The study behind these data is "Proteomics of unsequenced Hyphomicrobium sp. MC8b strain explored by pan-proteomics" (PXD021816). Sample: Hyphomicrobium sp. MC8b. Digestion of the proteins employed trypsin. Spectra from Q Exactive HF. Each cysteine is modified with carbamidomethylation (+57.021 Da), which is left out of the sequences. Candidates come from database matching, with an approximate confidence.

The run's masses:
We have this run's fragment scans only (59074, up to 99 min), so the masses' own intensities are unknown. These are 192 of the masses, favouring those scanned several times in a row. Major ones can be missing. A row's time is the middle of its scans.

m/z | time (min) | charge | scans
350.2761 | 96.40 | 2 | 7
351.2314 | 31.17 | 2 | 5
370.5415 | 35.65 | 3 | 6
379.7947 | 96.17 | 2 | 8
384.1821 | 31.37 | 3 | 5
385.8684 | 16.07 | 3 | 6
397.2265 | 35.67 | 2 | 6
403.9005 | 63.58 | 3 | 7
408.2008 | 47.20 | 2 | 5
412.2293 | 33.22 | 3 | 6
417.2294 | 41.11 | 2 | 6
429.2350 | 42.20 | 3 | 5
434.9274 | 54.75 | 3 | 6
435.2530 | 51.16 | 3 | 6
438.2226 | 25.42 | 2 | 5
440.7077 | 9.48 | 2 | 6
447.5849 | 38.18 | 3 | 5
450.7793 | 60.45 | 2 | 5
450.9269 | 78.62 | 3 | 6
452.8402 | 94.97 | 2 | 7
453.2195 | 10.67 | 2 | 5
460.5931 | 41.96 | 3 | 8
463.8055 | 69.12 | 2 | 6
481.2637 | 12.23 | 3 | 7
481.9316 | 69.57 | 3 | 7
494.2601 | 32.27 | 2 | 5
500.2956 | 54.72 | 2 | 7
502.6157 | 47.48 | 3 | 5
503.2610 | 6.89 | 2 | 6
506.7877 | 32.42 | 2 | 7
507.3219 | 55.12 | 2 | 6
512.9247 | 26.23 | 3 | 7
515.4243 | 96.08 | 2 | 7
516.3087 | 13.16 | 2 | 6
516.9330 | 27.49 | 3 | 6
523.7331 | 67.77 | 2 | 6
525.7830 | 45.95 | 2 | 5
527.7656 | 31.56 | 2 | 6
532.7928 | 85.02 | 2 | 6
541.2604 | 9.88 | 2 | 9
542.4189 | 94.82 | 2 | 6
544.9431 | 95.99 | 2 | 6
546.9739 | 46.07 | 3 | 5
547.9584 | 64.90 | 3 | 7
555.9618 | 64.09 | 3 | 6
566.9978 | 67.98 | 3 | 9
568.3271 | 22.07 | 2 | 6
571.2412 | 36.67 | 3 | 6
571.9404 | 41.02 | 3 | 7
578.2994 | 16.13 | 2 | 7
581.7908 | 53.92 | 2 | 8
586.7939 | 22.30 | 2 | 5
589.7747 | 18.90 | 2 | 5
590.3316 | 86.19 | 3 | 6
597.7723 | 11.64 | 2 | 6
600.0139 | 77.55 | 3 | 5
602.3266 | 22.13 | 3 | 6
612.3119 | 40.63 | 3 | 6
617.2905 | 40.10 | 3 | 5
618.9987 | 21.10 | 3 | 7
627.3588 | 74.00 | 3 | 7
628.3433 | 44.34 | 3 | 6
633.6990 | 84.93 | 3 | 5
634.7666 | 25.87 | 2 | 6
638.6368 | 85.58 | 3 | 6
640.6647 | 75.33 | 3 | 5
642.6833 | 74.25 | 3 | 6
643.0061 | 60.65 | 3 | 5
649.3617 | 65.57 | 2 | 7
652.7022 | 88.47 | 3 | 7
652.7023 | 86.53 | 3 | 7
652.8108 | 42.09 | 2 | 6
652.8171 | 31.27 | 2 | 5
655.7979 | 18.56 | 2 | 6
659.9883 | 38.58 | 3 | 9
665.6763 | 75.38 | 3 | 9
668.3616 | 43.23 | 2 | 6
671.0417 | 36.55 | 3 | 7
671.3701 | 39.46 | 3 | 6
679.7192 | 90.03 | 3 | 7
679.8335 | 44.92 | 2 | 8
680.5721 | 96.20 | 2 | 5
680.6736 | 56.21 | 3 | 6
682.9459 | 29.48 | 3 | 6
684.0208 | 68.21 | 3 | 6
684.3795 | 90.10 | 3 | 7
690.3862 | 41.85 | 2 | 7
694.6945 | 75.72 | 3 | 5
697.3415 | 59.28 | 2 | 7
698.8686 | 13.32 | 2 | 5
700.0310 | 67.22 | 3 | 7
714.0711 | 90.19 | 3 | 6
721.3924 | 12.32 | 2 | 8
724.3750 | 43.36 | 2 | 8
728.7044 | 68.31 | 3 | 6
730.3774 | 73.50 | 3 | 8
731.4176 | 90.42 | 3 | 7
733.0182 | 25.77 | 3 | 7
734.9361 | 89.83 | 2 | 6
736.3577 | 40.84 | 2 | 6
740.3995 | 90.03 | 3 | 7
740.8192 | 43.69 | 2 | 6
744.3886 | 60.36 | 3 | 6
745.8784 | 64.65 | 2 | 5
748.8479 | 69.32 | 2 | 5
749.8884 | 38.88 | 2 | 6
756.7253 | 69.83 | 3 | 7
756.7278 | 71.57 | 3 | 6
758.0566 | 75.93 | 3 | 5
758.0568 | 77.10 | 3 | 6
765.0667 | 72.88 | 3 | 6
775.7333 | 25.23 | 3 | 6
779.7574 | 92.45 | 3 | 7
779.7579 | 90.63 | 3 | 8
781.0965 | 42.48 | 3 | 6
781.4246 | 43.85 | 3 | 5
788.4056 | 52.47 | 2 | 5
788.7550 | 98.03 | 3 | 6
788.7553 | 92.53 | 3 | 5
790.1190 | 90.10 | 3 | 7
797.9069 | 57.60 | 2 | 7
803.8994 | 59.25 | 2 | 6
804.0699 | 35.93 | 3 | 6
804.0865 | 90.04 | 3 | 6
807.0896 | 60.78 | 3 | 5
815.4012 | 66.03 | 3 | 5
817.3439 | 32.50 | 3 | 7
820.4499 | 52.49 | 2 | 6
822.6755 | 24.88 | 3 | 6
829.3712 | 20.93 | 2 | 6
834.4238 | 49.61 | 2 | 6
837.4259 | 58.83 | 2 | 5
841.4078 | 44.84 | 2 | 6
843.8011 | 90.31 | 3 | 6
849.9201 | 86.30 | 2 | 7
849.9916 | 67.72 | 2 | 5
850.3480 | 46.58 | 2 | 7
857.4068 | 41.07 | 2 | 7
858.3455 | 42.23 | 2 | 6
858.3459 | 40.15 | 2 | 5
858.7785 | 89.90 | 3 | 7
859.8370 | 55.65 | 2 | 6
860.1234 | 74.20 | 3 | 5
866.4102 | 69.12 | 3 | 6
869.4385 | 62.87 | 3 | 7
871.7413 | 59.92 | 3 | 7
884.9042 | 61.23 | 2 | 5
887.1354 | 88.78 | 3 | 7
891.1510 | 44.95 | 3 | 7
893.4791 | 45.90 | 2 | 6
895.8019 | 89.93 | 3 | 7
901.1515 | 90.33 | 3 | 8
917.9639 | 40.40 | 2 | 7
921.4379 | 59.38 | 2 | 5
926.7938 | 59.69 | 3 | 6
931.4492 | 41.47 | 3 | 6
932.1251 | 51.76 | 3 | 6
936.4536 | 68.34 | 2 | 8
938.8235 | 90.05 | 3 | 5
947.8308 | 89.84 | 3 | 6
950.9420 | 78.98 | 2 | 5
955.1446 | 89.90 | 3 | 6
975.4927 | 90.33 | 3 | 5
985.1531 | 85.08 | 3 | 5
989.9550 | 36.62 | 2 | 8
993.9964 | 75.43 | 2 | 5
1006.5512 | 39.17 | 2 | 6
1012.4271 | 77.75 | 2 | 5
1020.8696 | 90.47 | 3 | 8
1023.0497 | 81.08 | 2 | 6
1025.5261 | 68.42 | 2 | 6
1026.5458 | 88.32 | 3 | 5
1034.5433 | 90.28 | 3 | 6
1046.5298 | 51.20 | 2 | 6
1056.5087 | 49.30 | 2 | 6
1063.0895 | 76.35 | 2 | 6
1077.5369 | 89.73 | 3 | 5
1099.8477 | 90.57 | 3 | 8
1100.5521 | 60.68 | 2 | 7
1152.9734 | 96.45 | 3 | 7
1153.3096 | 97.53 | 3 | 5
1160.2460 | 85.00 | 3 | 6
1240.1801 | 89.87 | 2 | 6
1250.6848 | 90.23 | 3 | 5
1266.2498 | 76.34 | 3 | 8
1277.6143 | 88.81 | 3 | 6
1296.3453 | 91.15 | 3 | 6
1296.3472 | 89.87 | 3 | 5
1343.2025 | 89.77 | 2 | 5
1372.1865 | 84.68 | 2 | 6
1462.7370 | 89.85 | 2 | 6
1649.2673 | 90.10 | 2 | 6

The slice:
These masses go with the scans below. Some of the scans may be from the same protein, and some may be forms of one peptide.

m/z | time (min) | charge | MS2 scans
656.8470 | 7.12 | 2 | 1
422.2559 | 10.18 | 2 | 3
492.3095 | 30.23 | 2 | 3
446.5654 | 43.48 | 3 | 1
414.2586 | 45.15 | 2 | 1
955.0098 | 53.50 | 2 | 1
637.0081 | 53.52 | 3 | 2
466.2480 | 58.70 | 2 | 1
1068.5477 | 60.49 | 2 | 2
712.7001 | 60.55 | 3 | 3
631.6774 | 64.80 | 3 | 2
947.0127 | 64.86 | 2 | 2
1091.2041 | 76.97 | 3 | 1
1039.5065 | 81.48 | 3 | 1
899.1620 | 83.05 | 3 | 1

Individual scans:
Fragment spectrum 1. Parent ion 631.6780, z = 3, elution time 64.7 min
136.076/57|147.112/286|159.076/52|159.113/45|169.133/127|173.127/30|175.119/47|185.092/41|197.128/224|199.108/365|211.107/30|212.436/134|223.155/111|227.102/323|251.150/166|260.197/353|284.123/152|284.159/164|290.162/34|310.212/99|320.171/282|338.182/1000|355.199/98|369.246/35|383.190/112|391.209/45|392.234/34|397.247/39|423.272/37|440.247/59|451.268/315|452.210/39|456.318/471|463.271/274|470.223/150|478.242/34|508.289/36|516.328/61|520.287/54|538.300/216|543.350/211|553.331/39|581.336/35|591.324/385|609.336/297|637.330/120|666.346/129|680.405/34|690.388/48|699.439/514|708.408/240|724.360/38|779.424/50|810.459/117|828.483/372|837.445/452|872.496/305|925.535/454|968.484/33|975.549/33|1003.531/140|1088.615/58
Labelled peaks: no ion series assigned
Assignment: unidentified

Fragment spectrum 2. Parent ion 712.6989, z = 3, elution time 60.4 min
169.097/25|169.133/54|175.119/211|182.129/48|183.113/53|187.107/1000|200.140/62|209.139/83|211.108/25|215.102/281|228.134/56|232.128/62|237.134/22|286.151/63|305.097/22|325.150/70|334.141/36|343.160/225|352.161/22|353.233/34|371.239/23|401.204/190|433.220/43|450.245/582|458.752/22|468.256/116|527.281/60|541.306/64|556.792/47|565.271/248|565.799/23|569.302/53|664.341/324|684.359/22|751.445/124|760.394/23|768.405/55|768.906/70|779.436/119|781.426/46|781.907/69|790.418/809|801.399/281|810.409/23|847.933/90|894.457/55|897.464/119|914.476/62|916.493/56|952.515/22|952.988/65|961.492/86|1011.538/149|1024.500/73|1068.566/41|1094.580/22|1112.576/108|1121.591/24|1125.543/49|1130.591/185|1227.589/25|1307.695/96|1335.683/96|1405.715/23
Labelled peaks: 175.12 -> y1 | 450.25 -> y3 | 565.27 -> y4 | 664.34 -> y5 | 801.40 -> y6 | 401.20 -> y6²⁺ | 914.48 -> y7 | 1011.54 -> y8 | 1112.58 -> y9 | 556.79 -> y9²⁺ | 1227.59 -> y10 | 790.42 -> y13²⁺ | 847.93 -> y14²⁺ | 897.46 -> y15²⁺ | 961.49 -> y16²⁺ | 215.10 -> b2 | 343.16 -> b3 | 1024.50 -> b9 | 1125.54 -> b10 | 1335.68 -> b12 | 286.15 -> y2-NH3 | 433.22 -> y3-NH3 | 1094.58 -> y9-H2O | 781.91 -> y13-NH3²⁺ | 952.99 -> y16-NH3²⁺ | 325.15 -> b3-H2O | 187.11 -> a2 | 1307.70 -> a12 | 200.14 -> int. VQ-CO | 209.14 -> int. HV-CO | 228.13 -> int. VQ | 237.13 -> int. HV | 352.16 -> int. HVD | 468.26 -> int. DPVR | 569.30 -> int. PVRDT
Assignment: DVQVDPVRDTPLHVDFQR (98%)
From: Large ribosomal subunit protein bL25 (rplY, A0A1I7MYP5, Hyphomicrobium facile)

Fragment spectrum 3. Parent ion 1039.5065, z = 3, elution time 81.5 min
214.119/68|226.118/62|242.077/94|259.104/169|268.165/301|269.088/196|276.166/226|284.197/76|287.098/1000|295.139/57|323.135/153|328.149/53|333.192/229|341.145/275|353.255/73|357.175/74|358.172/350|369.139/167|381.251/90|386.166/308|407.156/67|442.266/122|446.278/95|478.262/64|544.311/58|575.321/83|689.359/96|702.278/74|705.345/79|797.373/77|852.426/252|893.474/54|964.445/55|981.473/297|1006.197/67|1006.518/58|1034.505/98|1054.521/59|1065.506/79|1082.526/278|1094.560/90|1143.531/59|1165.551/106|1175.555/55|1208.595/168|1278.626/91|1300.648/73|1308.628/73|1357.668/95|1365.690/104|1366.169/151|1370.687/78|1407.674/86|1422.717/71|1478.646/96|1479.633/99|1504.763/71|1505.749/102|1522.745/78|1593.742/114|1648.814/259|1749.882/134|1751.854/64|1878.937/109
Labelled peaks: 333.19 -> y2 | 446.28 -> y3 | 575.32 -> y4 | 689.36 -> y5 | 852.43 -> y6 | 981.47 -> y7 | 1094.56 -> y8 | 1208.60 -> y9 | 1422.72 -> y11 | 1648.81 -> y13 | 1749.88 -> y14 | 1878.94 -> y15 | 1065.51 -> y17²⁺ | 1175.56 -> y19²⁺ | 1365.69 -> y23²⁺ | 287.10 -> b3 | 386.17 -> b4 | 964.45 -> y7-NH3 | 1308.63 -> y22-NH3²⁺ | 269.09 -> b3-H2O | 369.14 -> b4-NH3 | 1082.53 -> b11-H2O | 259.10 -> a3 | 358.17 -> a4 | 214.12 -> int. NV | 268.17 -> int. VPA | 284.20 -> int. AVI | 328.15 -> int. ETP | 357.18 -> int. NLE | 381.25 -> int. PAVI | 407.16 -> int. EYN | 442.27 -> int. TINL | 544.31 -> int. PAVIY
Assignment: DGNVPAVIYGNHETPETINLEYNELWK selected as M+1 (99%)
From: a variant or close relative of Large ribosomal subunit protein bL25 (rplY, A0A1I7MYP5, Hyphomicrobium facile)

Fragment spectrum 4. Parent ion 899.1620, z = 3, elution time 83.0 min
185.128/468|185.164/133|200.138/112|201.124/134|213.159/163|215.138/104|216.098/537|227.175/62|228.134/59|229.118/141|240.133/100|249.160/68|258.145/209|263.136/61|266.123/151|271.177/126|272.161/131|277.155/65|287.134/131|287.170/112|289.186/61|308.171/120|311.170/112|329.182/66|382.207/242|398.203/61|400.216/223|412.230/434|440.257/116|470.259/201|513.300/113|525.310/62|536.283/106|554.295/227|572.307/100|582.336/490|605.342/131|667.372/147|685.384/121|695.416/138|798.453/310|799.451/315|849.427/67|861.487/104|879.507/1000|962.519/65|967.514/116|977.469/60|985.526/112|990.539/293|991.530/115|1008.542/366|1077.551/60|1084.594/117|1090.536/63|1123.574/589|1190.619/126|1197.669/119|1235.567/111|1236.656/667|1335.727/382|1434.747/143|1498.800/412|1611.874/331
Labelled peaks: 412.23 -> y3 | 525.31 -> y4 | 582.34 -> y5 | 695.42 -> y6 | 879.51 -> y8 | 440.26 -> y8²⁺ | 1008.54 -> y9 | 1123.57 -> y10 | 1236.66 -> y11 | 1335.73 -> y12 | 1498.80 -> y13 | 1611.87 -> y14 | 185.13 -> b2 | 272.16 -> b3 | 400.22 -> b4 | 513.30 -> b5 | 985.53 -> b11 | 1084.59 -> b12 | 1197.67 -> b13 | 258.15 -> y2-NH3 | 861.49 -> y8-H2O | 990.54 -> y9-H2O | 991.53 -> y9-NH3 | 382.21 -> b4-H2O | 967.51 -> b11-H2O | 185.16 -> int. VL-CO | 201.12 -> int. SI | 213.16 -> int. VL | 215.14 -> int. LT | 216.10 -> int. SQ | 229.12 -> int. LD | 249.16 -> int. LY-CO | 263.14 -> int. YV | 266.12 -> int. HQ | 277.16 -> int. LY | 287.13 -> int. ASQ | 308.17 -> int. GLH | 311.17 -> int. SQI-H2O | 329.18 -> int. SQI | 605.34 -> int. PSIGLH
Assignment: LASQIGSGLTGVLYVLDEPSIGLHQK (99%)

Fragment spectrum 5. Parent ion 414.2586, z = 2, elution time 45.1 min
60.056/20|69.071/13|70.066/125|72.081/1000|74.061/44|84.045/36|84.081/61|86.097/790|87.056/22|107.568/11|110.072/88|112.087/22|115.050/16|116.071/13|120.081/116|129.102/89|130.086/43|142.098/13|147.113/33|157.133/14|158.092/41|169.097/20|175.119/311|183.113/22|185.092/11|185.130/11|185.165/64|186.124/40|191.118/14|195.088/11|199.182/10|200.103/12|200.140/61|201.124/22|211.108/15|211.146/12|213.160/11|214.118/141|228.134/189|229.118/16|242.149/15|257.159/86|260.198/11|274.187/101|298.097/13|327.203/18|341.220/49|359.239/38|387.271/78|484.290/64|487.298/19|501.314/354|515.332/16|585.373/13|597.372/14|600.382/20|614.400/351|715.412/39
Labelled peaks: 175.12 -> y1 | 274.19 -> y2 | 387.27 -> y3 | 501.31 -> y4 | 614.40 -> y5 | 115.05 -> b2 | 214.12 -> b3 | 327.20 -> b4 | 158.09 -> y1-NH3 | 257.16 -> y2-NH3 | 484.29 -> y4-NH3 | 597.37 -> y5-NH3 | 87.06 -> a2 | 186.12 -> a3 | 185.17 -> int. VL-CO | 200.14 -> int. LN-CO | 213.16 -> int. VL | 228.13 -> int. LN | 341.22 -> int. LNI | 72.08 -> immonium V | 86.10 -> immonium L/I | 112.09 -> immonium R-NH3
Assignment: GGVLNIVR (99%)
From: Large ribosomal subunit protein bL25 (rplY, A0A1I7MYP5, Hyphomicrobium facile)

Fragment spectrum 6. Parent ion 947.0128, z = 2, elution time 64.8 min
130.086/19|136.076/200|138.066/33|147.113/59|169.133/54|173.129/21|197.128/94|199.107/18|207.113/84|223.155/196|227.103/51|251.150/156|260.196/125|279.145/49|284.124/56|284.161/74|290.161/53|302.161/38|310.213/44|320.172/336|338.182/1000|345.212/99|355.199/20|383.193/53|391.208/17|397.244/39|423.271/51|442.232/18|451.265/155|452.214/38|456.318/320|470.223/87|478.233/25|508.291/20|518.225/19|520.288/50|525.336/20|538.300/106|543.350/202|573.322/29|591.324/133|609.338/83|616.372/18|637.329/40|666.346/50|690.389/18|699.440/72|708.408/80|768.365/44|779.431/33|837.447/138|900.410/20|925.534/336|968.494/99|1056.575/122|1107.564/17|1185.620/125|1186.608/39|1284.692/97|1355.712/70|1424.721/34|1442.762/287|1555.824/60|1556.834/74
Labelled peaks: 147.11 -> y1 | 260.20 -> y2 | 456.32 -> y4 | 543.35 -> y5 | 699.44 -> y7 | 925.53 -> y9 | 1056.58 -> y10 | 1185.62 -> y11 | 1284.69 -> y12 | 1355.71 -> y13 | 1442.76 -> y14 | 1555.82 -> y15 | 338.18 -> b3 | 451.27 -> b4 | 538.30 -> b5 | 609.34 -> b6 | 708.41 -> b7 | 837.45 -> b8 | 968.49 -> b9 | 130.09 -> y1-NH3 | 525.34 -> y5-H2O | 320.17 -> b3-H2O | 520.29 -> b5-H2O | 591.32 -> b6-H2O | 690.39 -> b7-H2O | 173.13 -> a2 | 423.27 -> a4 | 169.13 -> int. PV-CO | 197.13 -> int. PV | 199.11 -> int. PE-CO | 223.16 -> int. IH-CO | 227.10 -> int. PE | 251.15 -> int. IH | 284.12 -> int. PEG | 284.16 -> int. VSP | 310.21 -> int. PVI | 383.19 -> int. PEGV | 397.24 -> int. SPVI | 470.22 -> int. PEGVS | 1556.83 -> y15+i
Assignment: SIHISAVT[+27.9949]MPEGVSPVIK (90%)
From: Large ribosomal subunit protein bL25 (rplY, A0A1I7MYP5, Hyphomicrobium facile)

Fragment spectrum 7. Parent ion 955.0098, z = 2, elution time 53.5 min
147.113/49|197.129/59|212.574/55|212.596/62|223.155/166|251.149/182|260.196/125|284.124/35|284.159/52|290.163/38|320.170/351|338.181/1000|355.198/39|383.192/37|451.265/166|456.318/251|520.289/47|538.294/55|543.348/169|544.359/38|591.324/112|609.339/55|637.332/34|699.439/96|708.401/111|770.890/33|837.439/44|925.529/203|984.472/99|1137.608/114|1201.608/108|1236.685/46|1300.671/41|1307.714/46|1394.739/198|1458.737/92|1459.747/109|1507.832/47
Against scan 6, this peptide measures about 15.99 Da heavier. Recurring here: scan 6's b7, b8, y1, y2, y4, y5, y7 and y9. Moved by the same mass: that scan's b9 to 984.47, y11 to 1201.61, y12 to 1300.67, y14 to 1458.74.
Labelled peaks: 147.11 -> y1 | 260.20 -> y2 | 456.32 -> y4 | 543.35 -> y5 | 699.44 -> y7 | 925.53 -> y9 | 1201.61 -> y11 | 1300.67 -> y12 | 1458.74 -> y14 | 338.18 -> b3 | 451.27 -> b4 | 538.29 -> b5 | 609.34 -> b6 | 708.40 -> b7 | 837.44 -> b8 | 984.47 -> b9 | 1137.61 -> y11-CH4SO | 1236.69 -> y12-CH4SO | 1307.71 -> y13-CH4SO | 1394.74 -> y14-CH4SO | 1507.83 -> y15-CH4SO | 320.17 -> b3-H2O | 520.29 -> b5-H2O | 591.32 -> b6-H2O | 197.13 -> int. PV | 223.16 -> int. IH-CO | 251.15 -> int. IH | 284.12 -> int. PEG | 284.16 -> int. VSP | 383.19 -> int. PEGV | 1459.75 -> y14+i
Assignment: SIHISAVT[+27.9949]M[+15.9949]PEGVSPVIK (90%)
From: Large ribosomal subunit protein bL25 (rplY, A0A1I7MYP5, Hyphomicrobium facile)

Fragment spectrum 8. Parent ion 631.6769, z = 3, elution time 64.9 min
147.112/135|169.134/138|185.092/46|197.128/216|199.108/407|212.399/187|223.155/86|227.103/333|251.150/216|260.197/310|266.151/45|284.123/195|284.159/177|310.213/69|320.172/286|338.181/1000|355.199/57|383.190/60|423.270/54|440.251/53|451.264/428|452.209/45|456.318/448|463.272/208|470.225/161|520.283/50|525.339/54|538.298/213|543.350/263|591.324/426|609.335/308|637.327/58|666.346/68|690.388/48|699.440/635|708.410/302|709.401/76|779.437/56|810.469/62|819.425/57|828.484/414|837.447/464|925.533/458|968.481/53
Labelled peaks: no ion series assigned
Assignment: unassigned

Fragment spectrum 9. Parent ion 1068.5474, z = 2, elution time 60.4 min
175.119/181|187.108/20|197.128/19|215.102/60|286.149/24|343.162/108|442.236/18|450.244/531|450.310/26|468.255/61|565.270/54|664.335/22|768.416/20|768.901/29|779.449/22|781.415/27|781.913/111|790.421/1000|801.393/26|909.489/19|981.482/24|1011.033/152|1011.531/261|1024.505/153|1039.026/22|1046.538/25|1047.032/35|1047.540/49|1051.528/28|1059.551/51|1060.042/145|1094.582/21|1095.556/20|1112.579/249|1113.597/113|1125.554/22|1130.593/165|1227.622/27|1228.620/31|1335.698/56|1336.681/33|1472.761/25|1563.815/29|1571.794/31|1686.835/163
Same neutral mass as scan 2, at another charge and at about the same time. Shared peaks include scan 2's y1, y3, y4, y5, y6, y8, y9 and y13²⁺.
Labelled peaks: 175.12 -> y1 | 450.24 -> y3 | 565.27 -> y4 | 664.34 -> y5 | 801.39 -> y6 | 1011.53 -> y8 | 1112.58 -> y9 | 1227.62 -> y10 | 790.42 -> y13²⁺ | 1011.03 -> y17²⁺ | 215.10 -> b2 | 343.16 -> b3 | 442.24 -> b4 | 909.49 -> b8 | 1024.51 -> b9 | 1125.55 -> b10 | 1335.70 -> b12 | 1472.76 -> b13 | 1571.79 -> b14 | 1686.84 -> b15 | 981.48 -> b17²⁺ | 286.15 -> y2-NH3 | 1094.58 -> y9-H2O | 1095.56 -> y9-NH3 | 781.42 -> y13-H2O²⁺ | 781.91 -> y13-NH3²⁺ | 187.11 -> a2 | 1059.55 -> prec-H2O²⁺ | 1060.04 -> prec-NH3²⁺ | 197.13 -> int. PV | 468.26 -> int. DPVR | 1228.62 -> y10+i
Assignment: DVQVDPVRDTPLHVDFQR (99%)
From: Large ribosomal subunit protein bL25 (rplY, A0A1I7MYP5, Hyphomicrobium facile)

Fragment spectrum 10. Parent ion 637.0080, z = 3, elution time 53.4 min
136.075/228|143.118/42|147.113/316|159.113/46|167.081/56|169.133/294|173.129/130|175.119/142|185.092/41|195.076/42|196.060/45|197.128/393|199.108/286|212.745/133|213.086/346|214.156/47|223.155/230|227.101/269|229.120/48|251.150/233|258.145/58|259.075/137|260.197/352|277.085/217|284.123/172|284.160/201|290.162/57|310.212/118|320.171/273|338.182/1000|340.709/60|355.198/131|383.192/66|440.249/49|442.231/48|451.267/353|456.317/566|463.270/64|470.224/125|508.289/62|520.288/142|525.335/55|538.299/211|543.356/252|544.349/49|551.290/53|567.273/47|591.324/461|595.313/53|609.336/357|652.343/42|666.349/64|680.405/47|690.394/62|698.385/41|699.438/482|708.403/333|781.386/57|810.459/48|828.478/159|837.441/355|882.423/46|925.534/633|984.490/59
Labelled peaks: no ion series assigned
Assignment: not identified

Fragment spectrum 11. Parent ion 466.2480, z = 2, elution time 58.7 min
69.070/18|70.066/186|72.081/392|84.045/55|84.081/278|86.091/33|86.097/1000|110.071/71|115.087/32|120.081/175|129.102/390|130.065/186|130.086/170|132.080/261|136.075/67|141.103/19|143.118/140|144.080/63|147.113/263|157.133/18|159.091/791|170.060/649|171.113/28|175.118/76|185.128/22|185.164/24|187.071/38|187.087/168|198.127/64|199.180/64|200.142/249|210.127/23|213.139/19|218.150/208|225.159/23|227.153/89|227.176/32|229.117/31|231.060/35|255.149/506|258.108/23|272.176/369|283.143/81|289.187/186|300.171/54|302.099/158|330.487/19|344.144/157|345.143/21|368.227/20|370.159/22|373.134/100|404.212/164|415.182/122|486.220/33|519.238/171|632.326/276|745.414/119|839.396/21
Labelled peaks: 147.11 -> y1 | 218.15 -> y2 | 289.19 -> y3 | 404.21 -> y4 | 519.24 -> y5 | 632.33 -> y6 | 745.41 -> y7 | 300.17 -> b2 | 129.10 -> y1-H2O | 130.09 -> y1-NH3 | 272.18 -> a2 | 187.07 -> int. DA | 199.18 -> int. LL-CO | 227.18 -> int. LL | 229.12 -> int. LD | 231.06 -> int. DD | 258.11 -> int. DAA | 302.10 -> int. DDA | 344.14 -> int. LDD | 373.13 -> int. DDAA | 415.18 -> int. LDDA | 84.08 -> immonium K-NH3 | 86.10 -> immonium L/I | 159.09 -> immonium W
Assignment: WLLDDAAK (99%)
From: SAM dependent methyltransferase (HYPDE_27728, N0BAS1, Hyphomicrobium denitrificans)

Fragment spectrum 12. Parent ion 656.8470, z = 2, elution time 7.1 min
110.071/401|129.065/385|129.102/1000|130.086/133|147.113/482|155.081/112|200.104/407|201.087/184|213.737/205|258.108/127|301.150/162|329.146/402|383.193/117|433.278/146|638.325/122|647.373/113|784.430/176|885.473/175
Labelled peaks: 147.11 -> y1 | 433.28 -> y4 | 647.37 -> y6 | 784.43 -> y7 | 885.47 -> y8 | 129.07 -> b2 | 200.10 -> b3 | 329.15 -> b4 | 383.19 -> b8²⁺ | 129.10 -> y1-H2O | 130.09 -> y1-NH3 | 301.15 -> a4 | 201.09 -> int. AE | 258.11 -> int. GAE | 110.07 -> immonium H
Assignment: AGAEVTHVDASKK (99%)
From: a variant or close relative of SAM dependent methyltransferase (HYPDE_27728, N0BAS1, Hyphomicrobium denitrificans)

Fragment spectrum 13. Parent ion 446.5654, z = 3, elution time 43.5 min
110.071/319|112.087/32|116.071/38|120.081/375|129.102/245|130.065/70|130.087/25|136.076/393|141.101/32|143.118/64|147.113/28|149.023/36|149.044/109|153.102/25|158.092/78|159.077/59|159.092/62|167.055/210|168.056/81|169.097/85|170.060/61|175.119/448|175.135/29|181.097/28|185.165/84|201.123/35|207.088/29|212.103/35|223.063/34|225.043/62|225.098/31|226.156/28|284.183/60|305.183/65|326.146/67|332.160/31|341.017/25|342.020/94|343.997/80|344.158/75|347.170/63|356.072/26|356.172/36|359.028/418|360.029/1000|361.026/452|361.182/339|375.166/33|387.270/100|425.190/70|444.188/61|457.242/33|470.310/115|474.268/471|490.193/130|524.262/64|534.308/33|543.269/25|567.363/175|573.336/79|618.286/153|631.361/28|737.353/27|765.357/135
Labelled peaks: 175.12 -> y1 | 361.18 -> y3 | 181.10 -> y3²⁺ | 474.27 -> y4 | 573.34 -> y5 | 226.16 -> b2 | 618.29 -> b6 | 765.36 -> b7 | 158.09 -> y1-NH3 | 344.16 -> y3-NH3 | 457.24 -> y4-NH3 | 212.10 -> int. PGG | 375.17 -> int. PGGY | 490.19 -> int. PGGYD | 112.09 -> immonium R-NH3 | 120.08 -> immonium F | 136.08 -> immonium Y
Assignment: KPGGYDFVIGER (99%)
From: ATP-binding cassette, subfamily B (SAMN04488557_1652, A0A1I7ND21, Hyphomicrobium facile)

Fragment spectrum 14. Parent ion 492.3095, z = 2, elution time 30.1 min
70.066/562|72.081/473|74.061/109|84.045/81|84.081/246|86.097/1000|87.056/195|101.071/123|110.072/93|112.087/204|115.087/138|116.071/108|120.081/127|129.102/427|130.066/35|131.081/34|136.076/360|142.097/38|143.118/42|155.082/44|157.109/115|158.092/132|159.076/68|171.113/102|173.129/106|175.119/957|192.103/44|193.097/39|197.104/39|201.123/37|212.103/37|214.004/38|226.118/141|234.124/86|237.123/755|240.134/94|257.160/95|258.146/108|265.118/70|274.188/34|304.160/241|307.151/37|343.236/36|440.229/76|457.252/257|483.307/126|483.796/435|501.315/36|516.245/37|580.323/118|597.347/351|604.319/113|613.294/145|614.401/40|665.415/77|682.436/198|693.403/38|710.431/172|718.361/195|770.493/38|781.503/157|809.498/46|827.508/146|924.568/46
Relative to scan 5, this peptide measures about 156.10 Da heavier. The peaks in common include that scan's y1, y2, y4 and y5. Moved by the same mass: scan 5's b4 to 483.31 (b5 here).
Labelled peaks: 175.12 -> y1 | 274.19 -> y2 | 501.32 -> y4 | 614.40 -> y5 | 770.49 -> y7 | 827.51 -> y8 | 483.31 -> b5 | 597.35 -> b6 | 710.43 -> b7 | 809.50 -> b8 | 157.11 -> y1-H2O | 158.09 -> y1-NH3 | 257.16 -> y2-NH3 | 197.10 -> b2-NH3 | 580.32 -> b6-NH3 | 693.40 -> b7-NH3 | 682.44 -> a7 | 781.50 -> a8 | 483.80 -> prec-NH3²⁺ | 72.08 -> immonium V | 86.10 -> immonium L/I | 87.06 -> immonium N | 112.09 -> immonium R-NH3
Assignment: RGGVLNIVR (99%)
From: Large ribosomal subunit protein bL25 (rplY, A0A1I7MYP5, Hyphomicrobium facile)

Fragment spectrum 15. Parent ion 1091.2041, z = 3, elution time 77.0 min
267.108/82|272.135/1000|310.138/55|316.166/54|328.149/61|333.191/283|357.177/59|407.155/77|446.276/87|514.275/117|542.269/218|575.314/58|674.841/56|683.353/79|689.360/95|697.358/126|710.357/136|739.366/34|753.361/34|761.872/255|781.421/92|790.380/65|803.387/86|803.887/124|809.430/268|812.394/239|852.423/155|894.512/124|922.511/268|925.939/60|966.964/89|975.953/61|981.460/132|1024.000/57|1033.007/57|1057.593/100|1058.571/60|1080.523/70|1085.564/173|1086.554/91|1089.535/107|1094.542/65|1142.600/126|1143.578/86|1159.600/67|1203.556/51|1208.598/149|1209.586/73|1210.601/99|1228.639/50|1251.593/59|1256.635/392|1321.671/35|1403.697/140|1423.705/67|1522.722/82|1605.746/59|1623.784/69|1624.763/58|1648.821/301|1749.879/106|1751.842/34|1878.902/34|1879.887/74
Labelled peaks: 333.19 -> y2 | 446.28 -> y3 | 575.31 -> y4 | 689.36 -> y5 | 852.42 -> y6 | 981.46 -> y7 | 1094.54 -> y8 | 1208.60 -> y9 | 1321.67 -> y10 | 1648.82 -> y13 | 1749.88 -> y14 | 1878.90 -> y15 | 272.14 -> b2 | 542.27 -> b5 | 710.36 -> b7 | 809.43 -> b8 | 922.51 -> b9 | 1085.56 -> b10 | 1142.60 -> b11 | 1256.64 -> b12 | 697.36 -> b13²⁺ | 1522.72 -> b14 | 761.87 -> b14²⁺ | 1623.78 -> b15 | 812.39 -> b15²⁺ | 975.95 -> b18²⁺ | 1089.54 -> b20²⁺ | 1210.60 -> b22²⁺ | 316.17 -> y2-NH3 | 753.36 -> b14-NH3²⁺ | 1605.75 -> b15-H2O | 803.39 -> b15-H2O²⁺ | 803.89 -> b15-NH3²⁺ | 966.96 -> b18-H2O²⁺ | 1024.00 -> b19-NH3²⁺ | 1080.52 -> b20-H2O²⁺ | 514.28 -> a5 | 894.51 -> a9 | 1228.64 -> a12 | 267.11 -> int. HE | 310.14 -> int. ETP-H2O | 328.15 -> int. ETP | 357.18 -> int. NLE | 407.16 -> int. EYN
Assignment: RDGNVPAVIYGNHETPETINLEYNELWK (99%)
From: a variant or close relative of Large ribosomal subunit protein bL25 (rplY, A0A1I7MYP5, Hyphomicrobium facile)

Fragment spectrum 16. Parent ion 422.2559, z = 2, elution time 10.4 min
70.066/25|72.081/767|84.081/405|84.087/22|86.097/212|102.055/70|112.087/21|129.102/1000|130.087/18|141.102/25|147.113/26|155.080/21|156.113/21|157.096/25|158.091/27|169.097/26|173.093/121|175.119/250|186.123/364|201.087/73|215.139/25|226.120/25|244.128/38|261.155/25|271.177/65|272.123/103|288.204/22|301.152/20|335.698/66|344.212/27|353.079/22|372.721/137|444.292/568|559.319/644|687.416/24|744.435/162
Labelled peaks: 175.12 -> y1 | 288.20 -> y2 | 444.29 -> y4 | 559.32 -> y5 | 687.42 -> y6 | 344.21 -> y6²⁺ | 744.44 -> y7 | 372.72 -> y7²⁺ | 157.10 -> b2 | 158.09 -> y1-NH3 | 271.18 -> y2-NH3 | 335.70 -> y6-NH3²⁺ | 129.10 -> a2 | 186.12 -> int. GK | 244.13 -> int. KD | 272.12 -> int. DGV | 301.15 -> int. GKD | 72.08 -> immonium V | 84.08 -> immonium K-NH3 | 86.10 -> immonium L/I | 112.09 -> immonium R-NH3
Assignment: VGKDGVIR (99%)
From: Large ribosomal subunit protein bL25 (rplY, A0A1I7MYP5, Hyphomicrobium facile)

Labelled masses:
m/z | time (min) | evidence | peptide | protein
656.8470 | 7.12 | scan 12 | AGAEVTHVDASKK | a variant or close relative of SAM dependent methyltransferase (N0BAS1)
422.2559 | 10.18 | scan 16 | VGKDGVIR | rplY
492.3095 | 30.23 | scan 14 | RGGVLNIVR | rplY
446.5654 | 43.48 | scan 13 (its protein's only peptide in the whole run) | KPGGYDFVIGER | ATP-binding cassette, subfamily B (A0A1I7ND21) (rests on one peptide)
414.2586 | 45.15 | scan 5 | GGVLNIVR | rplY
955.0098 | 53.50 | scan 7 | SIHISAVT[+27.9949]M[+15.9949]PEGVSPVIK | rplY
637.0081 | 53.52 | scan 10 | unknown | -
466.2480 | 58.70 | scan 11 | WLLDDAAK | SAM dependent methyltransferase (N0BAS1)
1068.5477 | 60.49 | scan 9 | DVQVDPVRDTPLHVDFQR | rplY
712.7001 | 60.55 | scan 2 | DVQVDPVRDTPLHVDFQR | rplY
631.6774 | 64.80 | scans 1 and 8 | unknown | -
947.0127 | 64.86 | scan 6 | SIHISAVT[+27.9949]MPEGVSPVIK | rplY
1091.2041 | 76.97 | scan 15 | RDGNVPAVIYGNHETPETINLEYNELWK | a variant or close relative of rplY
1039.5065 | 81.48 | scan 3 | DGNVPAVIYGNHETPETINLEYNELWK selected as M+1 | a variant or close relative of rplY
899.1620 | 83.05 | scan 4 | LASQIGSGLTGVLYVLDEPSIGLHQK | -

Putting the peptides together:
- Scans 2, 3, 5, 6, 7, 9, 14, 15 and 16: 7 peptides of Large ribosomal subunit protein bL25 (rplY, A0A1I7MYP5, Hyphomicrobium facile) or of its close relatives.
- Scans 11 and 12: 2 peptides of SAM dependent methyltransferase (HYPDE_27728, N0BAS1, Hyphomicrobium denitrificans) or of its close relatives.